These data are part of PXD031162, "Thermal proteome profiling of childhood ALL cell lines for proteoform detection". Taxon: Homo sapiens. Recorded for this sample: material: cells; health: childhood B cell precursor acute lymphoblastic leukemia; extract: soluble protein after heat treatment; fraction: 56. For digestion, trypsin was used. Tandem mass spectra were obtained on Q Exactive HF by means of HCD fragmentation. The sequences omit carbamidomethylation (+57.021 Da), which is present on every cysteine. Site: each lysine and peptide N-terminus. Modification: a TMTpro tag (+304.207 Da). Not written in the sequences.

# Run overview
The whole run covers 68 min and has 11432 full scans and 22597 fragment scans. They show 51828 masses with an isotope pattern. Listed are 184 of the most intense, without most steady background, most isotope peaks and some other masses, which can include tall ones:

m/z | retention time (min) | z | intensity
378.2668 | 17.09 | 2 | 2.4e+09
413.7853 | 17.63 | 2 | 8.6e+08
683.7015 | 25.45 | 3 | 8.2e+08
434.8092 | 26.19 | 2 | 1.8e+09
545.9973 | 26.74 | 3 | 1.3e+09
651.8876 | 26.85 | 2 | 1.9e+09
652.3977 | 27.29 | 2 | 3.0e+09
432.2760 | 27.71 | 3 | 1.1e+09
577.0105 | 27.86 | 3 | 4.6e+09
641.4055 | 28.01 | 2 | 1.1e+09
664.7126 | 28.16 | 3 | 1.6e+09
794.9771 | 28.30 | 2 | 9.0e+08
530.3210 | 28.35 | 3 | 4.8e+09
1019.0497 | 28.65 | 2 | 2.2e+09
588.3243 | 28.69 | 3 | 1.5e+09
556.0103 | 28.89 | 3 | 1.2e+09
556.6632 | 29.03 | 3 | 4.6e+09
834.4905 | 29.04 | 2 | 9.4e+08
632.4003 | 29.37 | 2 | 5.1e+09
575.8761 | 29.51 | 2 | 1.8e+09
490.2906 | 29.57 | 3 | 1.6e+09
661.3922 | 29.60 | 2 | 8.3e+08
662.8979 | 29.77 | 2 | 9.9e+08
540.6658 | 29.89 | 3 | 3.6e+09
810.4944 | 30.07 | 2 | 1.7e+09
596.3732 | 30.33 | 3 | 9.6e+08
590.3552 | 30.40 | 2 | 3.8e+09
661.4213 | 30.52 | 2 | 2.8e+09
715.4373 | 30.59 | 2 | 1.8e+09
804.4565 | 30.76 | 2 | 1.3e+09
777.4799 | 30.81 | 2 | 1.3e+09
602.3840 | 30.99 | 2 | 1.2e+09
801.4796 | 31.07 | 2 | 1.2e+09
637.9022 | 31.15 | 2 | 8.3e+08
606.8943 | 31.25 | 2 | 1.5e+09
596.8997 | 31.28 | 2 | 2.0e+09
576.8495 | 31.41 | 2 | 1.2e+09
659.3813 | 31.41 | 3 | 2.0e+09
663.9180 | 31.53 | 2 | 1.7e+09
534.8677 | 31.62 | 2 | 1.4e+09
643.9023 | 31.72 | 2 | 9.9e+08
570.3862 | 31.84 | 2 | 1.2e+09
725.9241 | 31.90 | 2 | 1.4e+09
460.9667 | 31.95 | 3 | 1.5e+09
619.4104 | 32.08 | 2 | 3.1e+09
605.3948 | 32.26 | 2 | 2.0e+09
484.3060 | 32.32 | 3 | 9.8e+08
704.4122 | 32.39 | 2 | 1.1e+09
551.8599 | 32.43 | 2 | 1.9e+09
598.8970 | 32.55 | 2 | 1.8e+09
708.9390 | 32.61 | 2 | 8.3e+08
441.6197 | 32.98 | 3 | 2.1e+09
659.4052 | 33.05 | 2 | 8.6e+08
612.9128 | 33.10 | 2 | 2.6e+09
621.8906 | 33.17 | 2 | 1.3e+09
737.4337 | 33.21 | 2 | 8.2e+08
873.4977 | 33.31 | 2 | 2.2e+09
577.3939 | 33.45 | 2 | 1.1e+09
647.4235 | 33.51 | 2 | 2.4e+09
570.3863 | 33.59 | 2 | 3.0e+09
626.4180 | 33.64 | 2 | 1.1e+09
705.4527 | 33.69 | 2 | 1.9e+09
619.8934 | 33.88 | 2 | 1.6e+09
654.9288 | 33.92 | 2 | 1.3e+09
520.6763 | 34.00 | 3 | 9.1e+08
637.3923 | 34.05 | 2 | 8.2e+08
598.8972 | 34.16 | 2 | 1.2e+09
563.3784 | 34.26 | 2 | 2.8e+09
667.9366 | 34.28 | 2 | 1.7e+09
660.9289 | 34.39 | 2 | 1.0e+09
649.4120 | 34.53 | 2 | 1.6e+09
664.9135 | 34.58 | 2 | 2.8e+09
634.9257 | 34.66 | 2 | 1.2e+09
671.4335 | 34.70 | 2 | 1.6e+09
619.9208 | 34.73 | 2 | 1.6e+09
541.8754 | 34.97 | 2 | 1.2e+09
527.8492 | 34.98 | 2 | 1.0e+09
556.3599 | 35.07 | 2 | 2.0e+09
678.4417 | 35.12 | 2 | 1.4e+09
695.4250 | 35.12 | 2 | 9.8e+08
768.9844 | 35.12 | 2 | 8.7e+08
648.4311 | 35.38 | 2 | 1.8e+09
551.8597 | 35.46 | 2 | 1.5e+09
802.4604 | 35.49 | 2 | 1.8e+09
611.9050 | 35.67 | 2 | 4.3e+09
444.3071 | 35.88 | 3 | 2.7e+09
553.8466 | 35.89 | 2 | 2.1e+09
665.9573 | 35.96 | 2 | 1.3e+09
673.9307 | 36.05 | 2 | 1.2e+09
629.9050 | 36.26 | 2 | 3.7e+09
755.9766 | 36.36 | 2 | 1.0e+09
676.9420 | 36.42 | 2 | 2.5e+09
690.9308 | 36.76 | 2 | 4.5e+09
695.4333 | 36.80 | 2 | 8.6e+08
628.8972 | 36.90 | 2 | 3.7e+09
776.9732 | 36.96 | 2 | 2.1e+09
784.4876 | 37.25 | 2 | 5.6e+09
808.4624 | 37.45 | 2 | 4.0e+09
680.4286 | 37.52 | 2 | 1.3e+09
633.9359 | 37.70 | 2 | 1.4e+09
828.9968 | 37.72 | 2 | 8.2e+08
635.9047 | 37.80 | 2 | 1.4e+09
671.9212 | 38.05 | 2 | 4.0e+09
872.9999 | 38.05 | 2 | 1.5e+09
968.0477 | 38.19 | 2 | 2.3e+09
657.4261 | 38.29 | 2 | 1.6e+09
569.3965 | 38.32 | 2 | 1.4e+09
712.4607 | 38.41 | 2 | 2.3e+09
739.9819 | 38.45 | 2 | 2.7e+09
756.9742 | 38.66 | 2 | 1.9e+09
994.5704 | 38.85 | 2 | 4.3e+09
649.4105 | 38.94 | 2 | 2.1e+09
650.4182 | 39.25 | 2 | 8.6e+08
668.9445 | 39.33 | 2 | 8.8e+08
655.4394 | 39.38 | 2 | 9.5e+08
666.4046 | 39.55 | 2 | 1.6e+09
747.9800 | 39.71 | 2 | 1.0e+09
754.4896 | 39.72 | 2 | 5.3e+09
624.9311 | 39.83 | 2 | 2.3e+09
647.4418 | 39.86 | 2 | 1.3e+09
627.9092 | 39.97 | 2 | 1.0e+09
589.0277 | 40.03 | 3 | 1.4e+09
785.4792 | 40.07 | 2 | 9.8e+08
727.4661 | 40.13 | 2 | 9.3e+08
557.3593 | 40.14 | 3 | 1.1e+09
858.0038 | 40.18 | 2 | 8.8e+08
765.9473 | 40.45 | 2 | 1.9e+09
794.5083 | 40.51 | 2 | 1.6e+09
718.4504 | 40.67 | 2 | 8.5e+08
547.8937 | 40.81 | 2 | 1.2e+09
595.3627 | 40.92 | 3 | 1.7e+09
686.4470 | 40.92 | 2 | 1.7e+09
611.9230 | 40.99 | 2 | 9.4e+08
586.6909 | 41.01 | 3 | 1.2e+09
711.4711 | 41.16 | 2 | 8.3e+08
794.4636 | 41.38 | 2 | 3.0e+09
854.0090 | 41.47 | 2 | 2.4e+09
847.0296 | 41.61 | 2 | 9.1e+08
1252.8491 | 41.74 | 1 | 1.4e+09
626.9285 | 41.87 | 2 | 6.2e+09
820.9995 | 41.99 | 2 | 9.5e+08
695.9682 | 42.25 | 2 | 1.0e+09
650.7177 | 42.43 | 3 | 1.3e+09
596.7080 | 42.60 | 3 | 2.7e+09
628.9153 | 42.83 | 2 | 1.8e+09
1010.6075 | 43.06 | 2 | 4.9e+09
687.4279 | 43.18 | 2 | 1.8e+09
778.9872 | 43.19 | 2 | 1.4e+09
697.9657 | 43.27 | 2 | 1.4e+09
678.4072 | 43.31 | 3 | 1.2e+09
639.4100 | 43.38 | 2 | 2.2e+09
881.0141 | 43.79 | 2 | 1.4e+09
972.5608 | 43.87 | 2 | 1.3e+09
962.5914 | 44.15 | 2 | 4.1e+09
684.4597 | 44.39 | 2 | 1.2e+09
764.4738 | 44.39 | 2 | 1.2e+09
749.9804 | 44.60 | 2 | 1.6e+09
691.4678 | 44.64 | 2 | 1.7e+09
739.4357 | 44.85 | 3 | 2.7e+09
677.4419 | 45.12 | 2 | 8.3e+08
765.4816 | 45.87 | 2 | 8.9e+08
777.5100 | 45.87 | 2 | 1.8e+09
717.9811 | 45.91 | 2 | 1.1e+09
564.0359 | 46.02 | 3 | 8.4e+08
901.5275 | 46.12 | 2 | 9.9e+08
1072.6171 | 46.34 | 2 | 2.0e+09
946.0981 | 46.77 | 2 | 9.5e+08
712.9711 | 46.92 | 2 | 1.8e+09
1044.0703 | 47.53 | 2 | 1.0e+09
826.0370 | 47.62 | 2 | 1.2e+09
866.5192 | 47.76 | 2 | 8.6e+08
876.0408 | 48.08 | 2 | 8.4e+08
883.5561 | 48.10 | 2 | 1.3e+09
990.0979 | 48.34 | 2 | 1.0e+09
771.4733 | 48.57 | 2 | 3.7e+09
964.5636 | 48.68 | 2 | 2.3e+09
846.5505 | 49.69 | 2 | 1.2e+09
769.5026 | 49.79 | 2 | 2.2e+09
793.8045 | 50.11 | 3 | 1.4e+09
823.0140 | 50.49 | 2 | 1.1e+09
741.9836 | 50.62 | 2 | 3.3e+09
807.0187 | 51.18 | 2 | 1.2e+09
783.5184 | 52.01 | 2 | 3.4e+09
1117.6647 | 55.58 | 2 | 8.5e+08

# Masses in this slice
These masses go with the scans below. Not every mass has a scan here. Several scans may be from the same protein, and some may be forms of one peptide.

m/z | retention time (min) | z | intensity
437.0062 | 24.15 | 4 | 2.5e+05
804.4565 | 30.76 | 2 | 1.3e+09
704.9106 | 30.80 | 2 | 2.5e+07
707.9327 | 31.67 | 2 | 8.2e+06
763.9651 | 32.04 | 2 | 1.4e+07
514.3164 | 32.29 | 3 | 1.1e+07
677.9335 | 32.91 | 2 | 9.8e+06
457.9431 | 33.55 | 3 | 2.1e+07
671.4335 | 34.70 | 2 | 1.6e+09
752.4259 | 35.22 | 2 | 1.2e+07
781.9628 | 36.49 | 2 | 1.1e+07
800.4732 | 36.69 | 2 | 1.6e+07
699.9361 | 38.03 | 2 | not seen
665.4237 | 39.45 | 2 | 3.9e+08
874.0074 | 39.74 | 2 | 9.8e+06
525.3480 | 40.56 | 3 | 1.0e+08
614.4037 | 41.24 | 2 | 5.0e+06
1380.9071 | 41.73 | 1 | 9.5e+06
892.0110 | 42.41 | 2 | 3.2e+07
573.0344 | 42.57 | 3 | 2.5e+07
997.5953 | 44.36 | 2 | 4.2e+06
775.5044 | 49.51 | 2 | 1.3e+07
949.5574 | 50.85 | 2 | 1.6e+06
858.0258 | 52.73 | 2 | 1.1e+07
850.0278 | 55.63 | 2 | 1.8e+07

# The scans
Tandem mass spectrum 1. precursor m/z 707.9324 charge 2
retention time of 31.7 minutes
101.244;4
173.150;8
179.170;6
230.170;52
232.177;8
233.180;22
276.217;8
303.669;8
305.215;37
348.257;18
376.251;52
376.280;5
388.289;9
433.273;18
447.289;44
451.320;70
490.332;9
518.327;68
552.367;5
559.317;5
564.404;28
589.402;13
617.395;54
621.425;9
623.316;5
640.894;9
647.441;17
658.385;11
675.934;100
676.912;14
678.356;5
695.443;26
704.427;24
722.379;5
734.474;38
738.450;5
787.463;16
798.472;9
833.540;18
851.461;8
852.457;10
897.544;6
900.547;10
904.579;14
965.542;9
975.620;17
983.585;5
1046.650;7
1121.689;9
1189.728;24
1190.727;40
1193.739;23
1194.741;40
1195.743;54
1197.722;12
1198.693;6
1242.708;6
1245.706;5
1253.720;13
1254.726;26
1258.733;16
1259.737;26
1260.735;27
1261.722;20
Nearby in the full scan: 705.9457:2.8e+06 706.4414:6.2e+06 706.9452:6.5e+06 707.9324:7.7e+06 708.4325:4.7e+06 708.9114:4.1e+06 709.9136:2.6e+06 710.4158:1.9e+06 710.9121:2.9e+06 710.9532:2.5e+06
Fragment annotation:
- 305.215: cleaved tag
- 348.257: a1+
- 376.251: b1+
- 447.289: b2+
- 451.320: y1+
- 490.332: a3+
- 518.327: b3+
- 564.404: y2+
- 589.402: a4+
- 617.395: b4+
- 647.441: y3-CH4SO+
- 675.934: precursor-CH4SO++
- 704.427: b5+
- 734.474: y4-CH4SO+
- 787.463: b6-CH4SO+
- 798.472: y4+
- 833.540: y5-CH4SO+
- 851.461: b6+
- 897.544: y5+
- 900.547: b7-CH4SO+
- 904.579: y6-CH4SO+
- 975.620: y7-CH4SO+
Call: AAAVSM[Oxidation]LK
Probability: 0.99
Alternative assignments: nothing close

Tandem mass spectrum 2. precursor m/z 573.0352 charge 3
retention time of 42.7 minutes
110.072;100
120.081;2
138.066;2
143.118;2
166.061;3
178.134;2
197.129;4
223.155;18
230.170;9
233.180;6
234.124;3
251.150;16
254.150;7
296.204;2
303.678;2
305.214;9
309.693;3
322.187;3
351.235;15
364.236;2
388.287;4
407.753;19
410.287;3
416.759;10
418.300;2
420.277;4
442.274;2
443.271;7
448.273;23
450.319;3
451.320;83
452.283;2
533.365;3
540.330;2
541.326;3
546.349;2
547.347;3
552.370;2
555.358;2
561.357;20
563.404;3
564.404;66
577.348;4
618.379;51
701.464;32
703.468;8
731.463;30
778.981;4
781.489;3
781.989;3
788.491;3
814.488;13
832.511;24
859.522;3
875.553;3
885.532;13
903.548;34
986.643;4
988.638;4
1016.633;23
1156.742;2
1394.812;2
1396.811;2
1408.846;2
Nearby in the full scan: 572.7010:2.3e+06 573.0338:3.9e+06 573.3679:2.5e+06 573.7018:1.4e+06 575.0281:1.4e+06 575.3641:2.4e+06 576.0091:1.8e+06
Fragment annotation:
- 110.072: imm(H)
- 223.155: internal LH-CO
- 251.150: internal LH
- 305.214: cleaved tag
- 322.187: internal ALH
- 351.235: y3++
- 364.236: internal LHI
- 420.277: a1+
- 448.273: b1+
- 451.320: y1+
- 533.365: a2+
- 561.357: b2+
- 564.404: y2+
- 577.348: b8++
- 618.379: b3+
- 701.464: y3+
- 703.468: a4+
- 731.463: b4+
- 832.511: b5+
- 875.553: a6+
- 885.532: b6-H2O+
- 903.548: b6+
- 988.638: a7+
- 1016.633: b7+
- 1156.742: y8+
Call: E[Methyl]LGITALHIK
Probability: 0.90
Alternative assignments: nothing close

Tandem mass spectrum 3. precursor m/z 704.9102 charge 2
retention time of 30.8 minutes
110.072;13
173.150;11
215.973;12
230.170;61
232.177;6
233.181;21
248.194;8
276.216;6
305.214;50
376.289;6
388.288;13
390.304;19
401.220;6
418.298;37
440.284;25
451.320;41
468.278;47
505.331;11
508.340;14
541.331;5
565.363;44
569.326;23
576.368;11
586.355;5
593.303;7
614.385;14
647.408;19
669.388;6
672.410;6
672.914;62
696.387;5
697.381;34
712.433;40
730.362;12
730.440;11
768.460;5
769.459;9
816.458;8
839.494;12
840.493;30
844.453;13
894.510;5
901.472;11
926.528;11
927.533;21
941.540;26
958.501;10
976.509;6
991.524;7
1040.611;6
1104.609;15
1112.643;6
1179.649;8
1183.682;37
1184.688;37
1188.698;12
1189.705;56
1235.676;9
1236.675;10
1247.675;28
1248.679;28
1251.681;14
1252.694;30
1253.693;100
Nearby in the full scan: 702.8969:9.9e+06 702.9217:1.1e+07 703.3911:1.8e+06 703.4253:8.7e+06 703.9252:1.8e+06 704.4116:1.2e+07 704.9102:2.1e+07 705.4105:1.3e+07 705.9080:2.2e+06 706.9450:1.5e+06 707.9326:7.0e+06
Fragment annotation:
- 305.214: cleaved tag
- 440.284: a1+
- 451.320: y1+
- 468.278: b1+
- 508.340: y2+
- 541.331: a2+
- 565.363: y3+
- 569.326: b2+
- 669.388: a3+
- 696.387: precursor-NH3++
- 697.381: b3+
- 712.433: y4+
- 816.458: a4+
- 840.493: y5+
- 844.453: b4+
- 901.472: b5+
- 941.540: y6+
- 958.501: b6+
Call: YTQFGGK
Probability: 0.99
Alternative assignments: nothing close

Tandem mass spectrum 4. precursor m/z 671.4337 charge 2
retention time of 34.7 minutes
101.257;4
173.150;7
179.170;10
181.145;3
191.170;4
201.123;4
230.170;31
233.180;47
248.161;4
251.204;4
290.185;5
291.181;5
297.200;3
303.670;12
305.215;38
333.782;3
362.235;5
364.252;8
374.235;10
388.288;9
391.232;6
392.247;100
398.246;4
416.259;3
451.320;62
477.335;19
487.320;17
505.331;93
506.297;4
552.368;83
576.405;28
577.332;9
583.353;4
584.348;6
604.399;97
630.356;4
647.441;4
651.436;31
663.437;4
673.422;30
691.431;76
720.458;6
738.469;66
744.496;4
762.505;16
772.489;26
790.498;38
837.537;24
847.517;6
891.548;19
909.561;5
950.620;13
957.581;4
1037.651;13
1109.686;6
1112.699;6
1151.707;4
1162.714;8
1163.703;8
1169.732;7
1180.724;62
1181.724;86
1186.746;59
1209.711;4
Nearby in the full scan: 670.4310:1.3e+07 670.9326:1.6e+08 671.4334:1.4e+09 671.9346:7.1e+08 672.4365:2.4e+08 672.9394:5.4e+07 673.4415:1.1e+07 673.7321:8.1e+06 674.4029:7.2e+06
Fragment annotation:
- 201.123: internal VT
- 305.215: cleaved tag
- 364.252: a1+
- 392.247: b1+
- 451.320: y1+
- 477.335: a2+
- 487.320: b2-H2O+
- 505.331: b2+
- 552.368: y2+
- 576.405: a3+
- 604.399: b3+
- 651.436: y3+
- 663.437: a4+
- 673.422: b4-H2O+
- 691.431: b4+
- 720.458: y4-H2O+
- 738.469: y4+
- 762.505: a5+
- 772.489: b5-H2O+
- 790.498: b5+
- 837.537: y5+
- 891.548: b6+
- 950.620: y6+
Call: SLVSVTK
Probability: 0.99
Alternative assignments: nothing close

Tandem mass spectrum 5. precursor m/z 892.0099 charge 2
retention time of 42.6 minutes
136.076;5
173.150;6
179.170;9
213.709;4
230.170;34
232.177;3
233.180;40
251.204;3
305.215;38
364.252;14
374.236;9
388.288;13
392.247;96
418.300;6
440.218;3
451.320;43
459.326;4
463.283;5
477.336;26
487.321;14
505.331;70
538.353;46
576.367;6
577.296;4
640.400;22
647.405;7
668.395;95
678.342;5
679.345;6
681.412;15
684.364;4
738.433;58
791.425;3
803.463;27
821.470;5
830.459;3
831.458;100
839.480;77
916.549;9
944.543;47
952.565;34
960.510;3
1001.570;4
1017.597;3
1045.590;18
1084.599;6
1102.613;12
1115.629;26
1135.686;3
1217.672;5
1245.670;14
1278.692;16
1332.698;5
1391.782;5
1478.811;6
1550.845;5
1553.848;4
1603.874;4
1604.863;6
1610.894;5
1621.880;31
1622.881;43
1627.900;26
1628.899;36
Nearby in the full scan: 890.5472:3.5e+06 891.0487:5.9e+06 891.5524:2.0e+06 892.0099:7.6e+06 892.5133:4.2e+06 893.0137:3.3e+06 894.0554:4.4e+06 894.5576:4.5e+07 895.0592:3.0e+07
Fragment annotation:
- 136.076: imm(Y)
- 305.215: cleaved tag
- 364.252: a1+
- 392.247: b1+
- 440.218: internal IYY
- 451.320: y1+
- 477.336: a2+
- 487.321: b2-H2O+
- 505.331: b2+
- 538.353: y2+
- 640.400: a3+
- 668.395: b3+
- 681.412: y3+
- 738.433: y4+
- 803.463: a4+
- 821.470: y5-H2O+
- 831.458: b4+
- 839.480: y5+
- 916.549: a5+
- 944.543: b5+
- 952.565: y6+
- 1017.597: a6+
- 1045.590: b6+
- 1084.599: b7-H2O+
- 1102.613: b7+
- 1115.629: y7+
- 1217.672: a8+
- 1245.670: b8+
- 1278.692: y8+
- 1332.698: b9+
- 1391.782: y9+
Call: SIYYITGE[Methyl]SK
Probability: 0.90
Alternative assignments: nothing close

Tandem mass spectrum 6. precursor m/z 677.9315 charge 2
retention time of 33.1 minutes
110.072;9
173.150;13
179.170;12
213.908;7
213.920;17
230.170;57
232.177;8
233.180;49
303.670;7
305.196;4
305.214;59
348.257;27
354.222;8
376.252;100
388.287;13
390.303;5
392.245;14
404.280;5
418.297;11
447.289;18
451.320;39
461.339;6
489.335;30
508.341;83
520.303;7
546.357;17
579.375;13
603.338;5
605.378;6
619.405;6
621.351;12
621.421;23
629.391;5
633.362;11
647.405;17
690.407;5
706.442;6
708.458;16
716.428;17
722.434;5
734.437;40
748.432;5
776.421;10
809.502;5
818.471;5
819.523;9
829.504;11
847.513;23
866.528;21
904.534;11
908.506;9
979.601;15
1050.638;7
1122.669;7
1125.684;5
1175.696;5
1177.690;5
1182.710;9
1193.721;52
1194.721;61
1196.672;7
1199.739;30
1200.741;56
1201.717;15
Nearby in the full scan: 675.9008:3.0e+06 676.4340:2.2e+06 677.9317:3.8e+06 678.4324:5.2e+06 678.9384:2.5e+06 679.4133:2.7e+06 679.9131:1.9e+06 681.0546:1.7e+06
Fragment annotation:
- 305.214: cleaved tag
- 348.257: a1+
- 376.252: b1+
- 451.320: y1+
- 461.339: a2+
- 489.335: b2+
- 508.341: y2+
- 546.357: b3+
- 619.405: a4+
- 621.421: y3+
- 629.391: b4-H2O+
- 647.405: b4+
- 706.442: a5+
- 708.458: y4+
- 716.428: b5-H2O+
- 734.437: b5+
- 809.502: y5+
- 819.523: a6+
- 829.504: b6-H2O+
- 847.513: b6+
- 866.528: y6+
- 904.534: b7+
Call: ALGTSIGK
Probability: 0.99
Alternative assignments: nothing close

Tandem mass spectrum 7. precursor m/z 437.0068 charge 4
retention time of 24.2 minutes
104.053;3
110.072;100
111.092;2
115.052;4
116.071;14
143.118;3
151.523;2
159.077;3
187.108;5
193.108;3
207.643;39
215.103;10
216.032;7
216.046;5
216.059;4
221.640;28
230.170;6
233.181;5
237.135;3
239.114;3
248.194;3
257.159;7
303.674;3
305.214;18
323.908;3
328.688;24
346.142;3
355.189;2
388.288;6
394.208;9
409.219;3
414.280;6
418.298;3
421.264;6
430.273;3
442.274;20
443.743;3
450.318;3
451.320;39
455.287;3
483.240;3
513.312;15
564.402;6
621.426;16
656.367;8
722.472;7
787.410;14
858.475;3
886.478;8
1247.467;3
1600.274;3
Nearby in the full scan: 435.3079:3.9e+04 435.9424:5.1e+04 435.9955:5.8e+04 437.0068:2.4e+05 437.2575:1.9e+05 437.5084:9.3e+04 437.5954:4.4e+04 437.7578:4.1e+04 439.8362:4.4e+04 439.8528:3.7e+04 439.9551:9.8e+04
Fragment annotation:
- 104.053: imm(M)
- 110.072: imm(H)
- 159.077: internal TG
- 187.108: internal AE[Methyl]-CO
- 215.103: internal AE[Methyl]
- 221.640: b1++
- 237.135: internal VH
- 239.114: internal HT
- 257.159: b2++
- 305.214: cleaved tag
- 328.688: b3++
- 346.142: internal AE[Methyl]M
- 394.208: b4++
- 409.219: internal HTGL
- 414.280: a1+
- 421.264: y5-H2O++
- 430.273: y5++
- 442.274: b1+
- 443.743: b5++
- 451.320: y1+
- 513.312: b2+
- 564.402: y2+
- 621.426: y3+
- 656.367: b3+
- 722.472: y4+
- 787.410: b4+
- 886.478: b5+
Call: HAE[Methyl]MVHTGLK
Probability: 0.90
Alternative assignments: nothing close

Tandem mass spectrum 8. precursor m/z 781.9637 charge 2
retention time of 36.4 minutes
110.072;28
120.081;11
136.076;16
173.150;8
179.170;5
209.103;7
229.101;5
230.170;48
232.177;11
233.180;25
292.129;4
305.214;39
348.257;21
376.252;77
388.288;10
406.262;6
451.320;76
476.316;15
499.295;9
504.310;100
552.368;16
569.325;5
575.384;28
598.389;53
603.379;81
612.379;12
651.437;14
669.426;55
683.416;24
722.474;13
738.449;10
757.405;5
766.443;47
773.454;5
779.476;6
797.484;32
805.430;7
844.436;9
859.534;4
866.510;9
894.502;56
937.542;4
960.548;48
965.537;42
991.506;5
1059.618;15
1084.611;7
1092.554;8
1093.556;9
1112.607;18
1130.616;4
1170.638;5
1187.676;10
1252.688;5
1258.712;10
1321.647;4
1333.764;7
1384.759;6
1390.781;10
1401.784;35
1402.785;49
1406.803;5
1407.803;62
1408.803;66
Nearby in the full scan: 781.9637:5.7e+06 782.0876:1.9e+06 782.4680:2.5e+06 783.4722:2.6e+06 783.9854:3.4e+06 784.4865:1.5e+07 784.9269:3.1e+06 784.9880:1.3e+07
Fragment annotation:
- 120.081: imm(F)
- 136.076: imm(Y)
- 292.129: internal YQ
- 305.214: cleaved tag
- 348.257: a1+
- 376.252: b1+
- 451.320: y1+
- 476.316: a2+
- 504.310: b2+
- 575.384: a3+
- 598.389: y2+
- 603.379: b3+
- 669.426: y3+
- 738.449: a4+
- 766.443: b4+
- 773.454: precursor-NH3++
- 779.476: y4-H2O+
- 797.484: y4+
- 866.510: a5+
- 894.502: b5+
- 937.542: a6+
- 960.548: y5+
- 965.537: b6+
- 1059.618: y6+
- 1084.611: a7+
- 1112.607: b7+
- 1170.638: y7-NH3+
- 1187.676: y7+
Call: AQVYQAFK
Probability: 0.99
Alternative assignments: nothing close

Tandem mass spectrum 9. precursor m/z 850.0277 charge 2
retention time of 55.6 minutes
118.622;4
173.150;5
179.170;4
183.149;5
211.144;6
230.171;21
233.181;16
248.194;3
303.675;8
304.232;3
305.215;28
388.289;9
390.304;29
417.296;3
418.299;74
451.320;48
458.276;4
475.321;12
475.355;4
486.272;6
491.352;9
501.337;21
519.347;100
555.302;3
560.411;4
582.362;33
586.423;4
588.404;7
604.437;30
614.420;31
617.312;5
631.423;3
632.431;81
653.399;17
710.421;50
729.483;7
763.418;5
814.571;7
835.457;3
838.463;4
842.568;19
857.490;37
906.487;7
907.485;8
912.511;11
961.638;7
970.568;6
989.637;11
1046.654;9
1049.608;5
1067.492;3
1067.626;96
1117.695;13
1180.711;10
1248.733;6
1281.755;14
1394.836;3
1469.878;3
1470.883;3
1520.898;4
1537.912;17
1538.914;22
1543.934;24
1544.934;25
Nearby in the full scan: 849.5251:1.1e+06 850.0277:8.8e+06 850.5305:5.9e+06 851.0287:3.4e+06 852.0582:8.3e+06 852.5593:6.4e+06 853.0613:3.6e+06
Fragment annotation:
- 183.149: internal LP-CO
- 211.144: internal LP
- 305.215: cleaved tag
- 390.304: a1+
- 418.299: b1+
- 451.320: y1+
- 486.272: internal PLFGA
- 491.352: a2+
- 501.337: b2-H2O+
- 519.347: b2+
- 582.362: y2+
- 604.437: a3+
- 614.420: b3-H2O+
- 617.312: internal PLFGAM
- 632.431: b3+
- 653.399: y3+
- 710.421: y4+
- 729.483: b4+
- 814.571: a5+
- 842.568: b5+
- 857.490: y5+
- 961.638: a6+
- 970.568: y6+
- 989.637: b6+
- 1046.654: b7+
- 1067.626: y7+
- 1117.695: b8+
- 1180.711: y8+
- 1248.733: b9+
- 1281.755: y9+
Call: LTLPLFGAMK
Probability: 0.99
Alternative assignments: nothing close

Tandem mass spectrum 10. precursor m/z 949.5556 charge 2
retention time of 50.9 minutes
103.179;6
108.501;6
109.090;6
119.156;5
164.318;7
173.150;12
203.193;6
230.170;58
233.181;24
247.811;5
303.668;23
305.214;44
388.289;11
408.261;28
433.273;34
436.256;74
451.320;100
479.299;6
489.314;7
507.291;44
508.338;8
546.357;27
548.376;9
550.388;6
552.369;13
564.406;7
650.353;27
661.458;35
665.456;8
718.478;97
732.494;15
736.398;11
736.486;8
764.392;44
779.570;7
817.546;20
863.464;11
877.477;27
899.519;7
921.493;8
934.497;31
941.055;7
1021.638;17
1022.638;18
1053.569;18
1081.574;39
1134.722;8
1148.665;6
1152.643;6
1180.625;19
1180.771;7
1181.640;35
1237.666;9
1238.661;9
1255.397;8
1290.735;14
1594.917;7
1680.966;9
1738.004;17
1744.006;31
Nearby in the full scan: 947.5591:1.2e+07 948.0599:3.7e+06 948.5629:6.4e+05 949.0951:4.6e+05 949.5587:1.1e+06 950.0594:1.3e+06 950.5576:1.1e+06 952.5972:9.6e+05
Fragment annotation:
- 305.214: cleaved tag
- 408.261: a1+
- 436.256: b1+
- 451.320: y1+
- 479.299: a2+
- 507.291: b2+
- 564.406: y2+
- 650.353: b3+
- 661.458: y3+
- 718.478: y4+
- 736.398: a4+
- 764.392: b4+
- 817.546: y5+
- 877.477: b5+
- 934.497: b6+
- 941.055: precursor-NH3++
- 1021.638: y7+
- 1022.638: y7+ isotope
- 1053.569: a7+
- 1081.574: b7+
- 1134.722: y8+
- 1152.643: a8+
- 1180.625: b8+
- 1237.666: b9+
- 1238.661: b9+ isotope
Call: MAE[Methyl]NLGFVGPLK
Probability: 0.90
Alternative assignments: nothing close

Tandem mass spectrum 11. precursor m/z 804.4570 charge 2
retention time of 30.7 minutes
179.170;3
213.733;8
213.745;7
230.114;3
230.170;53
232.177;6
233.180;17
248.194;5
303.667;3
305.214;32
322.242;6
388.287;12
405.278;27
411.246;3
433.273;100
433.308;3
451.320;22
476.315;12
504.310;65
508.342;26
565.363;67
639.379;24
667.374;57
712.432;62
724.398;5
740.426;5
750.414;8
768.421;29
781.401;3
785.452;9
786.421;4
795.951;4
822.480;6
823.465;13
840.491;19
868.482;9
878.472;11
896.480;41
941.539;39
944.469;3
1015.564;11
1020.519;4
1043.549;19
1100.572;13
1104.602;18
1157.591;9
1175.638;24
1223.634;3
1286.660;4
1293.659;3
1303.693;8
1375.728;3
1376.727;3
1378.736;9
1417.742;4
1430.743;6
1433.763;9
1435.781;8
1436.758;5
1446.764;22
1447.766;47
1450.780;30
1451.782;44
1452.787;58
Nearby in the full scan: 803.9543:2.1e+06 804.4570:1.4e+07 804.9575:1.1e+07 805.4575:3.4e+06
Compared with scan 3, the neutral mass is about 199.09 Da heavier. The peaks in common include that scan's y1+, y2+, y3+, y4+, y5+ and y6+. Moved by the same mass: scan 3's b1+ to 667.374 (b3+ here), b2+ to 768.421 (b4+ here), b3+ to 896.480 (b5+ here), b4+ to 1043.549 (b6+ here), b5+ to 1100.572 (b7+ here).
Fragment annotation:
- 230.114: internal TQ
- 305.214: cleaved tag
- 405.278: a1+
- 433.273: b1+
- 433.308: y1-H2O+
- 451.320: y1+
- 476.315: a2+
- 504.310: b2+
- 508.342: y2+
- 565.363: y3+
- 639.379: a3+
- 667.374: b3+
- 712.432: y4+
- 740.426: a4+
- 750.414: b4-H2O+
- 768.421: b4+
- 795.951: precursor-NH3++
- 823.465: y5-NH3+
- 840.491: y5+
- 868.482: a5+
- 878.472: b5-H2O+
- 896.480: b5+
- 941.539: y6+
- 1043.549: b6+
- 1100.572: b7+
- 1104.602: y7+
- 1157.591: b8+
- 1175.638: y8+
Call: QAYTQFGGK
Probability: 0.99
Alternative assignments: nothing close

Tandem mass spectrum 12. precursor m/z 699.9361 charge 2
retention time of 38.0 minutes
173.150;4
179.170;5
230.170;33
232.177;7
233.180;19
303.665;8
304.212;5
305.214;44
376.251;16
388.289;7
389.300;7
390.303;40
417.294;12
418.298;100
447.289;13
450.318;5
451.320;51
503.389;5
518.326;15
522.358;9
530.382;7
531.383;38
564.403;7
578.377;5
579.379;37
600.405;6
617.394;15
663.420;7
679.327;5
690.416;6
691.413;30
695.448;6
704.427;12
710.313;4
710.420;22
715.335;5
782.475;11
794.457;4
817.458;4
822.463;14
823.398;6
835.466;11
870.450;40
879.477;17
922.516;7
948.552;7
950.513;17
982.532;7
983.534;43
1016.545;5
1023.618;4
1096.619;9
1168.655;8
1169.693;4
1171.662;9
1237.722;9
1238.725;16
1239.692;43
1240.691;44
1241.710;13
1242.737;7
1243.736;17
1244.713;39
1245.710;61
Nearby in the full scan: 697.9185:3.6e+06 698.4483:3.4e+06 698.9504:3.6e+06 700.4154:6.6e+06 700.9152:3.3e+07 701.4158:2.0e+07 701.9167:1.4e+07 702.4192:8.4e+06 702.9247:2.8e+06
Relative to scan 1, the neutral mass is about 15.99 Da lighter. The peaks in common include scan 1's b1+, b2+, b3+, b4+, b5+, y1+ and y2+. Shifted by that mass: that scan's b6+ to 835.466, y4+ to 782.475.
Fragment annotation:
- 305.214: cleaved tag
- 376.251: b1+
- 447.289: b2+
- 451.320: y1+
- 518.326: b3+
- 564.403: y2+
- 617.394: b4+
- 695.448: y3+
- 704.427: b5+
- 782.475: y4+
- 817.458: b6-H2O+
- 835.466: b6+
- 948.552: b7+
- 1023.618: y7+
Call: AAAVSMLK
Probability: 0.99
Alternative assignments: nothing close

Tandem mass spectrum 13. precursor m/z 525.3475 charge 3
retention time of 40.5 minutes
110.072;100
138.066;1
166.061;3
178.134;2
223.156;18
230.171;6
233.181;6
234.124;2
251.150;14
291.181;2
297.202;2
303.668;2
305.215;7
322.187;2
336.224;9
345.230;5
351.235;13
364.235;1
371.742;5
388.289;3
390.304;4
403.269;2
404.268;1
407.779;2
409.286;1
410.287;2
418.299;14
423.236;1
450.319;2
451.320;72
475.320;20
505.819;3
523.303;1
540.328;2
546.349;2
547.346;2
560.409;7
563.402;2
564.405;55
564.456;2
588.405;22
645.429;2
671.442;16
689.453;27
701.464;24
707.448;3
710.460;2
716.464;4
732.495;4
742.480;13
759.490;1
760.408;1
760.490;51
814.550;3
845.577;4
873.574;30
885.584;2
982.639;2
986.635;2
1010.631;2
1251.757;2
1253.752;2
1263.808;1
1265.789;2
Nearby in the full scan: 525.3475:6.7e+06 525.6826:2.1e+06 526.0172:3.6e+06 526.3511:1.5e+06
Compared with scan 2, the neutral mass is about 143.06 Da lighter. Shared peaks include scan 2's y1+, y2+, y3+ and y3++. Moved by the same mass: scan 2's b2+ to 418.299 (b1+ here), b3+ to 475.320 (b2+ here), b4+ to 588.405 (b3+ here), b5+ to 689.453 (b4+ here), b6+ to 760.490 (b5+ here).
Fragment annotation:
- 110.072: imm(H)
- 223.156: internal LH-CO
- 251.150: internal LH
- 305.215: cleaved tag
- 322.187: internal ALH
- 351.235: y3++
- 364.235: internal LHI
- 390.304: a1+
- 407.779: y4++
- 418.299: b1+
- 423.236: internal TALH
- 451.320: y1+
- 475.320: b2+
- 505.819: b7++
- 560.409: a3+
- 564.405: y2+
- 588.405: b3+
- 671.442: b4-H2O+
- 689.453: b4+
- 701.464: y3+
- 732.495: a5+
- 742.480: b5-H2O+
- 760.490: b5+
- 814.550: y4+
- 845.577: a6+
- 873.574: b6+
- 885.584: y5+
- 982.639: a7+
- 986.635: y6+
- 1010.631: b7+
Call: LGITALHIK
Probability: 0.99
Alternative assignments: nothing close

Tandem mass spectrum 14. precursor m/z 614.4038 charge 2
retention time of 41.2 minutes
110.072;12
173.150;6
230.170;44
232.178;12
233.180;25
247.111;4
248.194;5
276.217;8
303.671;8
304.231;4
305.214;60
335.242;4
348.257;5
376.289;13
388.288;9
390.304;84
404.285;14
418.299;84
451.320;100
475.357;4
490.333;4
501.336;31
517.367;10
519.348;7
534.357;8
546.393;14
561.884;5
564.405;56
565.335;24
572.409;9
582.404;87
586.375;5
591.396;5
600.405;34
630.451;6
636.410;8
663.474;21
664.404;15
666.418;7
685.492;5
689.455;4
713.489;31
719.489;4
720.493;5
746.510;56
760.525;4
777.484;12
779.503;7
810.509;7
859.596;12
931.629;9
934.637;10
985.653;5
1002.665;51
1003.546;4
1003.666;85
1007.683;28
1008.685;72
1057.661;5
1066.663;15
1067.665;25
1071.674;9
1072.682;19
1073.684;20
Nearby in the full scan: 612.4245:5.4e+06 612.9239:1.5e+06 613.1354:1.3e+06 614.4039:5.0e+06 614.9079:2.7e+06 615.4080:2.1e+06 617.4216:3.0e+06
Fragment annotation: none made
Call: not identified

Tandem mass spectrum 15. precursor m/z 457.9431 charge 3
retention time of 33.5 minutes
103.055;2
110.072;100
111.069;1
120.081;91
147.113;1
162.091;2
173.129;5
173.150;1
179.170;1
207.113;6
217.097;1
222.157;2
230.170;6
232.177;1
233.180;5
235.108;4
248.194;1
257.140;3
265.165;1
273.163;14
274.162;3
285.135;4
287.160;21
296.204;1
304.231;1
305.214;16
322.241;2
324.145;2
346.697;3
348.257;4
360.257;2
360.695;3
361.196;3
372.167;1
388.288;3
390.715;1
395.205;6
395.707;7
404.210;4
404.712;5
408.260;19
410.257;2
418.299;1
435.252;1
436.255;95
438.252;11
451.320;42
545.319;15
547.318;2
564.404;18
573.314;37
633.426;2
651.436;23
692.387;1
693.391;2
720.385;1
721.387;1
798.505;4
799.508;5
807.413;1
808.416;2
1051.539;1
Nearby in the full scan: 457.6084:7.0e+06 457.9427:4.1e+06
Fragment annotation:
- 305.214: cleaved tag
- 408.260: a1+
- 436.255: b1+
- 451.320: y1+
- 564.404: y2+
- 633.426: y3-H2O+
- 651.436: y3+
- 693.391: a4+
- 721.387: b4+
- 808.416: b5+
Call: MSPTSLK
Probability: 0.90
Alternative assignments: nothing close

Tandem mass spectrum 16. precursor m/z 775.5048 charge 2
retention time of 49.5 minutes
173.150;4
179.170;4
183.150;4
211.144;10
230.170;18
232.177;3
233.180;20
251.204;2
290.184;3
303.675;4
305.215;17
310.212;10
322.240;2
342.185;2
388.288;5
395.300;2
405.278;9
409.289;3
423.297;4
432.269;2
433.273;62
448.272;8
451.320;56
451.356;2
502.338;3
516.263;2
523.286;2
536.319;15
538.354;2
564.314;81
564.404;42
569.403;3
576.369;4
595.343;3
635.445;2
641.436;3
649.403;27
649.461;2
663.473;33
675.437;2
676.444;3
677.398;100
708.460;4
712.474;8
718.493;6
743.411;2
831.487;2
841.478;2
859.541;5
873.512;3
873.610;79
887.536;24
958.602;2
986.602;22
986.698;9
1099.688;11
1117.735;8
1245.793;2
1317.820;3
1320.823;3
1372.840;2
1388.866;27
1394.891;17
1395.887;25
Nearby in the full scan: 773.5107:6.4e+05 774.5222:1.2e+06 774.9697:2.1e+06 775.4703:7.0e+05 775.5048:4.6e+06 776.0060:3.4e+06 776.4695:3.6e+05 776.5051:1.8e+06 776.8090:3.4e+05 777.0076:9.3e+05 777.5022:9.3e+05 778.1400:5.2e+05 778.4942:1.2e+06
Fragment annotation:
- 183.150: internal LP-CO
- 211.144: internal LP
- 305.215: cleaved tag
- 310.212: internal PIV
- 342.185: internal MLP
- 405.278: a1+
- 423.297: internal LPIV
- 433.273: b1+
- 451.320: y1+
- 536.319: a2+
- 564.314: b2+
- 564.404: y2+
- 649.403: a3+
- 663.473: y3+
- 677.398: b3+
- 859.541: a5+
- 873.610: y5+
- 887.536: b5+
- 986.602: b6+
- 986.698: y6+
- 1099.688: b7+
- 1117.735: y7+
Call: QMLPIVLK
Probability: 0.98
Alternative assignments: nothing close

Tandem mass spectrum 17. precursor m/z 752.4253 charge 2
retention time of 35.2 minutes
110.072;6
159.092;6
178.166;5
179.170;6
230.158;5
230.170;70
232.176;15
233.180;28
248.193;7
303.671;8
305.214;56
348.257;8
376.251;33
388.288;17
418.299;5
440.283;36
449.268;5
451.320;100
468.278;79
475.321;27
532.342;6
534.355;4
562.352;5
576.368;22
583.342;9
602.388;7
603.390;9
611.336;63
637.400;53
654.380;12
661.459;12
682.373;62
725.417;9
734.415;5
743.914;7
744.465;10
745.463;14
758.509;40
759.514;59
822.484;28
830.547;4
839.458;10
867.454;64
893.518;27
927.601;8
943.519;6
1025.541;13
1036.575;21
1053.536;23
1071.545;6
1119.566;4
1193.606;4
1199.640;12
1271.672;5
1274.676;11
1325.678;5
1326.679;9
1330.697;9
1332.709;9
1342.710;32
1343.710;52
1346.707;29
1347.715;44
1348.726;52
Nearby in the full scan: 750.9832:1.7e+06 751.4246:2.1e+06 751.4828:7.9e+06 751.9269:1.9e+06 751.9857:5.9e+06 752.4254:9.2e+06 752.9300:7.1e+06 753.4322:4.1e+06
Fragment annotation:
- 159.092: imm(W)
- 305.214: cleaved tag
- 440.283: a1+
- 451.320: y1+
- 468.278: b1+
- 583.342: a2+
- 611.336: b2+
- 637.400: y2+
- 654.380: a3+
- 682.373: b3+
- 734.415: y3-NH3+
- 743.914: precursor-NH3++
- 822.484: y4+
- 839.458: a5+
- 867.454: b5+
- 893.518: y5+
- 1025.541: a6+
- 1036.575: y6+
- 1053.536: b6+
Call: YE[Methyl]AANWK
Probability: 0.90
Alternative assignments: nothing close

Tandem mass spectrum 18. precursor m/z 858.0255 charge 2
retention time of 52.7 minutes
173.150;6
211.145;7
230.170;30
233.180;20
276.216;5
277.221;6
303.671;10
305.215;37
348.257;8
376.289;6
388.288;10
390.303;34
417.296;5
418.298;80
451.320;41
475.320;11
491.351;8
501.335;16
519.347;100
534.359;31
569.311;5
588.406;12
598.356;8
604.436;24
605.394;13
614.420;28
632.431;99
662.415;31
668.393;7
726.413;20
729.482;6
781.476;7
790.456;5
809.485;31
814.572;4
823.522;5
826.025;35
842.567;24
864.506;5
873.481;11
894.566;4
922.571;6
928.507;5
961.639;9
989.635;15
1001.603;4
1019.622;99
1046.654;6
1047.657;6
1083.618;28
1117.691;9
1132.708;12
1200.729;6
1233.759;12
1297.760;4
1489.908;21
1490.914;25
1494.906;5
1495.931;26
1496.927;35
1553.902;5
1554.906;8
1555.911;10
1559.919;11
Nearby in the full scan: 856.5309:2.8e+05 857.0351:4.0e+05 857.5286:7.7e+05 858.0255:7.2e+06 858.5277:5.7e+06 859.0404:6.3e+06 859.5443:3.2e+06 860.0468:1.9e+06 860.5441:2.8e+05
Against scan 9, the neutral mass is about 16.00 Da heavier. Shared peaks include that scan's b2+, b3+, b4+, b5+, b6+, b7+, b8+ and y1+. Shifted by that mass: that scan's y2+ to 598.356, y4+ to 726.413, y5+ to 873.481, y7+ to 1083.618, y9+ to 1297.760.
Fragment annotation:
- 211.145: internal LP
- 305.215: cleaved tag
- 390.303: a1+
- 418.298: b1+
- 451.320: y1+
- 491.351: a2+
- 501.335: b2-H2O+
- 519.347: b2+
- 534.359: y2-CH4SO+
- 598.356: y2+
- 604.436: a3+
- 605.394: y3-CH4SO+
- 614.420: b3-H2O+
- 632.431: b3+
- 662.415: y4-CH4SO+
- 726.413: y4+
- 729.482: b4+
- 809.485: y5-CH4SO+
- 814.572: a5+
- 826.025: precursor-CH4SO++
- 842.567: b5+
- 873.481: y5+
- 922.571: y6-CH4SO+
- 961.639: a6+
- 989.635: b6+
- 1019.622: y7-CH4SO+
- 1046.654: b7+
- 1047.657: b7+ isotope
- 1083.618: y7+
- 1117.691: b8+
- 1132.708: y8-CH4SO+
- 1200.729: b9-CH4SO+
- 1233.759: y9-CH4SO+
- 1297.760: y9+
Call: LTLPLFGAM[Oxidation]K
Probability: 0.99
Alternative assignments: nothing close

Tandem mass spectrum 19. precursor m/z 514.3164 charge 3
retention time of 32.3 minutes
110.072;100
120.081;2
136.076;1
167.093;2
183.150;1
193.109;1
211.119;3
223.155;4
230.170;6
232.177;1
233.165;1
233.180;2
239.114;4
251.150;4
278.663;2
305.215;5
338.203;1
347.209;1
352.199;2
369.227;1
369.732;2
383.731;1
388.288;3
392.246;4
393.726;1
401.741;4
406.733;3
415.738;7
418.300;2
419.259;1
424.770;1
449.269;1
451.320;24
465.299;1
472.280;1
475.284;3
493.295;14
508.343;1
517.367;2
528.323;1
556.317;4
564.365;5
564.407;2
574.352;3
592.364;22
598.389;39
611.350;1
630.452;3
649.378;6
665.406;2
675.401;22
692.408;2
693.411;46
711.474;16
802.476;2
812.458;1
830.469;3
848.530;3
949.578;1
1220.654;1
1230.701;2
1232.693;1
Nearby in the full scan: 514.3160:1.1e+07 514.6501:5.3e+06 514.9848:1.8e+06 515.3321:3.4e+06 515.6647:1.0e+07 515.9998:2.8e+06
Fragment annotation:
- 110.072: imm(H)
- 120.081: imm(F)
- 211.119: internal TH-CO
- 223.155: internal HL-CO
- 239.114: internal TH
- 251.150: internal HL
- 305.215: cleaved tag
- 352.199: internal THL
- 392.246: b1+
- 406.733: b5-H2O++
- 415.738: b5++
- 424.770: y4++
- 451.320: y1+
- 465.299: a2+
- 472.280: b6++
- 493.295: b2+
- 564.365: a3+
- 574.352: b3-H2O+
- 592.364: b3+
- 598.389: y2+
- 675.401: b4-H2O+
- 693.411: b4+
- 711.474: y3+
- 802.476: a5+
- 812.458: b5-H2O+
- 830.469: b5+
- 848.530: y4+
- 949.578: y5+
Call: STVTHLFK
Probability: 0.99
Alternative assignments: nothing close

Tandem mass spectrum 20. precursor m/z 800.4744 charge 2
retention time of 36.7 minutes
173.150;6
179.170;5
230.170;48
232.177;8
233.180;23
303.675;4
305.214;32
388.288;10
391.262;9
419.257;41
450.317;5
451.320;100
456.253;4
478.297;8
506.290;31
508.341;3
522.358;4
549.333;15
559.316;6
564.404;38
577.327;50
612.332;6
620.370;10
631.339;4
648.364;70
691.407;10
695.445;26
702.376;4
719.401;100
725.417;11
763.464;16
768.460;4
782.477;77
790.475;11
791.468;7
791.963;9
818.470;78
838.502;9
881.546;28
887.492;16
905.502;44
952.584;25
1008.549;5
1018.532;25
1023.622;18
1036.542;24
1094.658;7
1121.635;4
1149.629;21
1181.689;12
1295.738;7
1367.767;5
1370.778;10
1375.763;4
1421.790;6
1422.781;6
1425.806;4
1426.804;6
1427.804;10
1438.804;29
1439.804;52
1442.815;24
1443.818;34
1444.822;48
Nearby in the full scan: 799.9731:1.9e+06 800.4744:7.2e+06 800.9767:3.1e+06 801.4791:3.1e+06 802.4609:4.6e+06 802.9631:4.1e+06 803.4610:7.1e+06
Relative to scan 12, the neutral mass is about 201.08 Da heavier. Shared peaks include scan 12's y1+, y2+, y3+, y4+ and y7+. Moved by the same mass: that scan's b1+ to 577.327 (b3+ here), b2+ to 648.364 (b4+ here), b3+ to 719.401 (b5+ here), b4+ to 818.470 (b6+ here), b5+ to 905.502 (b7+ here).
Fragment annotation:
- 305.214: cleaved tag
- 391.262: a1+
- 419.257: b1+
- 451.320: y1+
- 478.297: a2+
- 506.290: b2+
- 549.333: a3+
- 559.316: b3-H2O+
- 564.404: y2+
- 577.327: b3+
- 620.370: a4+
- 631.339: b4-NH3+
- 648.364: b4+
- 691.407: a5+
- 695.445: y3+
- 702.376: b5-NH3+
- 719.401: b5+
- 782.477: y4+
- 790.475: a6+
- 791.468: precursor-H2O++
- 791.963: precursor-NH3++
- 818.470: b6+
- 881.546: y5+
- 887.492: b7-H2O+
- 905.502: b7+
- 952.584: y6+
- 1008.549: a8+
- 1018.532: b8-H2O+
- 1023.622: y7+
- 1036.542: b8+
- 1094.658: y8+
- 1121.635: a9+
- 1149.629: b9+
- 1181.689: y9+
Call: NSAAAVSMLK
Probability: 0.99
Alternative assignments: nothing close

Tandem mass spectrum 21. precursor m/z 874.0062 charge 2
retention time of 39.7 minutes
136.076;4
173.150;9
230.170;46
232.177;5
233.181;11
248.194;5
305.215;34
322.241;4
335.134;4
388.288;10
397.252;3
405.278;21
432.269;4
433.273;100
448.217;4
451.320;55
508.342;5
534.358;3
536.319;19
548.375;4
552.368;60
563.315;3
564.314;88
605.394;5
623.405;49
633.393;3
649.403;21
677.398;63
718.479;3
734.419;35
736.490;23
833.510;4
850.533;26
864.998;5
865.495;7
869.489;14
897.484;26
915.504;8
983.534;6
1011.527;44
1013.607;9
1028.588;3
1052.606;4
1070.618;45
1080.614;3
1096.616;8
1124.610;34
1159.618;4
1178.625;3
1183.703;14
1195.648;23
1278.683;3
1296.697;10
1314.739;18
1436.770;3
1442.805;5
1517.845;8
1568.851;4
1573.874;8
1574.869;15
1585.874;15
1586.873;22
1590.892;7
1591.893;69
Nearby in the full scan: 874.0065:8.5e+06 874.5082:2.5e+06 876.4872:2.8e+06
Fragment annotation:
- 136.076: imm(Y)
- 305.215: cleaved tag
- 335.134: internal GYN
- 405.278: a1+
- 433.273: b1+
- 448.217: internal IGYN
- 451.320: y1+
- 534.358: y2-H2O+
- 536.319: a2+
- 552.368: y2+
- 564.314: b2+
- 605.394: y3-H2O+
- 623.405: y3+
- 649.403: a3+
- 677.398: b3+
- 718.479: y4-H2O+
- 734.419: b4+
- 736.490: y4+
- 833.510: y5-NH3+
- 850.533: y5+
- 864.998: precursor-H2O++
- 865.495: precursor-NH3++
- 869.489: a5+
- 897.484: b5+
- 983.534: a6+
- 1011.527: b6+
- 1052.606: y7-H2O+
- 1070.618: y7+
- 1096.616: a7+
- 1124.610: b7+
- 1178.625: b8-NH3+
- 1183.703: y8+
- 1195.648: b8+
- 1278.683: b9-H2O+
- 1296.697: b9+
- 1314.739: y9+
Call: QMIGYNLATK
Probability: 0.99
Alternative assignments: nothing close

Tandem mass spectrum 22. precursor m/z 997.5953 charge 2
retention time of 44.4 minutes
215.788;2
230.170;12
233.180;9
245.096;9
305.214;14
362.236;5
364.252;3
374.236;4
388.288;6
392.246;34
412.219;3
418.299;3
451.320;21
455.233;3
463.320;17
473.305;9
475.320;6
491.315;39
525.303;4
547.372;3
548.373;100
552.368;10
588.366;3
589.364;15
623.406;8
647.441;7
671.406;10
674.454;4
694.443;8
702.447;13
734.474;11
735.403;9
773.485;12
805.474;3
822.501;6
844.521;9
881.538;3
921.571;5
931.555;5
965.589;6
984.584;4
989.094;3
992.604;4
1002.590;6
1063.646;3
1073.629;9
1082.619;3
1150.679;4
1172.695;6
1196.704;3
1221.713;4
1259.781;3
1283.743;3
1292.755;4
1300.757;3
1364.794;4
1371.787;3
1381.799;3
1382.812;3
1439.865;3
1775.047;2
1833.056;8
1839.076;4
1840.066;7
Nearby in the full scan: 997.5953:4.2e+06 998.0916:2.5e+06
Fragment annotation:
- 305.214: cleaved tag
- 362.236: b1+
- 451.320: y1+
- 475.320: b2+
- 552.368: y2+
- 589.364: b3+
- 623.406: y3+
- 674.454: a4+
- 694.443: y4+
- 702.447: b4+
- 773.485: b5+
- 805.474: y5-NH3+
- 822.501: y5+
- 844.521: b6+
- 921.571: y6+
- 931.555: b7+
- 984.584: b8-H2O+
- 989.094: precursor-NH3++
- 992.604: y7+
- 1002.590: b8+
- 1063.646: y8+
- 1073.629: b9+
- 1150.679: y9+
- 1172.695: b10+
- 1221.713: y10+
- 1292.755: y11+
- 1300.757: b11+
- 1371.787: b12+
Call: GLNIAASAAVQAATK
Probability: 0.99
Alternative assignments: nothing close
Looks chimeric with: SVPM[Oxidation]PLSNISVPK [z=2] - b2+ 491.315, y2+ 548.373, b3+ 588.366, y3+ 647.441, y4+ 734.474, b4+ 735.403

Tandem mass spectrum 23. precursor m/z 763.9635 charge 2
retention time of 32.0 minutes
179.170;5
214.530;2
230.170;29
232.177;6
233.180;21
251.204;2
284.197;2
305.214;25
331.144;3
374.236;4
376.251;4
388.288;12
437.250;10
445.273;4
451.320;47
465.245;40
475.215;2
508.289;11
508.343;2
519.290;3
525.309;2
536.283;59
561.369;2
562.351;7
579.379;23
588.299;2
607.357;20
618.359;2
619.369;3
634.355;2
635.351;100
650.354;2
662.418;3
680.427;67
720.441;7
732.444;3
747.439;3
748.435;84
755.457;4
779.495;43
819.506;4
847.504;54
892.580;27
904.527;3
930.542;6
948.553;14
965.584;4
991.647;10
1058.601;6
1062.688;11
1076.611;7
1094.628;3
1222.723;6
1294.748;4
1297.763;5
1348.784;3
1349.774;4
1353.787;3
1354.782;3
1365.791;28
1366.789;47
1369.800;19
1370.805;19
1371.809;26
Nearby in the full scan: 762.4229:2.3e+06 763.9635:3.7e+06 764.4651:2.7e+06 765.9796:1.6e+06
Fragment annotation:
- 284.197: internal AVI
- 305.214: cleaved tag
- 437.250: a1+
- 451.320: y1+
- 465.245: b1+
- 508.289: a2+
- 536.283: b2+
- 561.369: y2-H2O+
- 562.351: y2-NH3+
- 579.379: y2+
- 607.357: a3+
- 635.351: b3+
- 662.418: y3-H2O+
- 680.427: y3+
- 720.441: a4+
- 748.435: b4+
- 755.457: precursor-NH3++
- 779.495: y4+
- 819.506: a5+
- 847.504: b5+
- 892.580: y5+
- 930.542: b6-H2O+
- 948.553: b6+
- 991.647: y6+
- 1058.601: b7-H2O+
- 1062.688: y7+
- 1076.611: b7+
Call: CAVIVTQK
Probability: 0.99
Alternative assignments: nothing close

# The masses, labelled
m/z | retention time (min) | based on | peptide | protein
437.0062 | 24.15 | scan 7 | HAE[Methyl]MVHTGLK | CAP1
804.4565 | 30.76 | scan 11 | QAYTQFGGK | PSMA4
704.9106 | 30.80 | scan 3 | YTQFGGK | PSMA4
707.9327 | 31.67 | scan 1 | AAAVSM[Oxidation]LK | PSMA4
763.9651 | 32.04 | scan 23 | CAVIVTQK | PSMA6
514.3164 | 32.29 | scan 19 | STVTHLFK | PSMA6
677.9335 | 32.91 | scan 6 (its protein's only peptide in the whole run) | ALGTSIGK | CRNKL1 (rests on one peptide)
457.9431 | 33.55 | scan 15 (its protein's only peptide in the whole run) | MSPTSLK | HIBCH (rests on one peptide)
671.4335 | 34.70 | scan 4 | SLVSVTK | HSP90AB1 (or a close relative)
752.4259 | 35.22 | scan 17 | YE[Methyl]AANWK | PSMA6
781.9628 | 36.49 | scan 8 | AQVYQAFK | SUCLG2
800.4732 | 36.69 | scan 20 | NSAAAVSMLK | PSMA4
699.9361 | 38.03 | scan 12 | AAAVSMLK | PSMA4
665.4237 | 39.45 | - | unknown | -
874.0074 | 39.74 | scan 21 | QMIGYNLATK | SUCLG2
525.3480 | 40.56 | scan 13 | LGITALHIK | RPS14
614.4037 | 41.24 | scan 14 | unknown | -
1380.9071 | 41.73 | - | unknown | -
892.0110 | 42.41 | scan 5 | SIYYITGE[Methyl]SK | HSP90AB1 (or a close relative)
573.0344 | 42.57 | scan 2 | E[Methyl]LGITALHIK | RPS14
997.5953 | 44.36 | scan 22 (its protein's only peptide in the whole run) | GLNIAASAAVQAATK | REEP4 (rests on one peptide)
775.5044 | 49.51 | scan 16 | QMLPIVLK | PPP2R1B
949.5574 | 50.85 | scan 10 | MAE[Methyl]NLGFVGPLK | SUCLG2
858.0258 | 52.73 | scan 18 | LTLPLFGAM[Oxidation]K | SLC4A1AP
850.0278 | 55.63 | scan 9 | LTLPLFGAMK | SLC4A1AP

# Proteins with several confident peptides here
- Scans 1, 3, 11, 12 and 20: 4 peptides of Proteasome subunit alpha type-4 (PSMA4, P25789). These scans cover residues 119-127 and 167-176 of its 261 residues.
- Scans 2 and 13: 2 peptides of Small ribosomal subunit protein uS11 (RPS14, P62263). These scans cover residues 87-96 of its 151 residues.
- Scans 4 and 5: 2 peptides of Heat shock protein HSP 90-beta (HSP90AB1, P08238). These scans cover residues 482-491 and 532-538 of its 724 residues. Each could also come from a close relative.
- Scans 8, 10 and 21: 3 peptides of Succinate--CoA ligase [GDP-forming] subunit beta, mitochondrial (SUCLG2, Q96I99). These scans cover residues 119-128, 207-218 and 340-347 of its 432 residues.
- Scans 17, 19 and 23: 3 peptides of Proteasome subunit alpha type-6 (PSMA6, P60900). These scans cover residues 47-54, 64-71 and 96-102 of its 246 residues.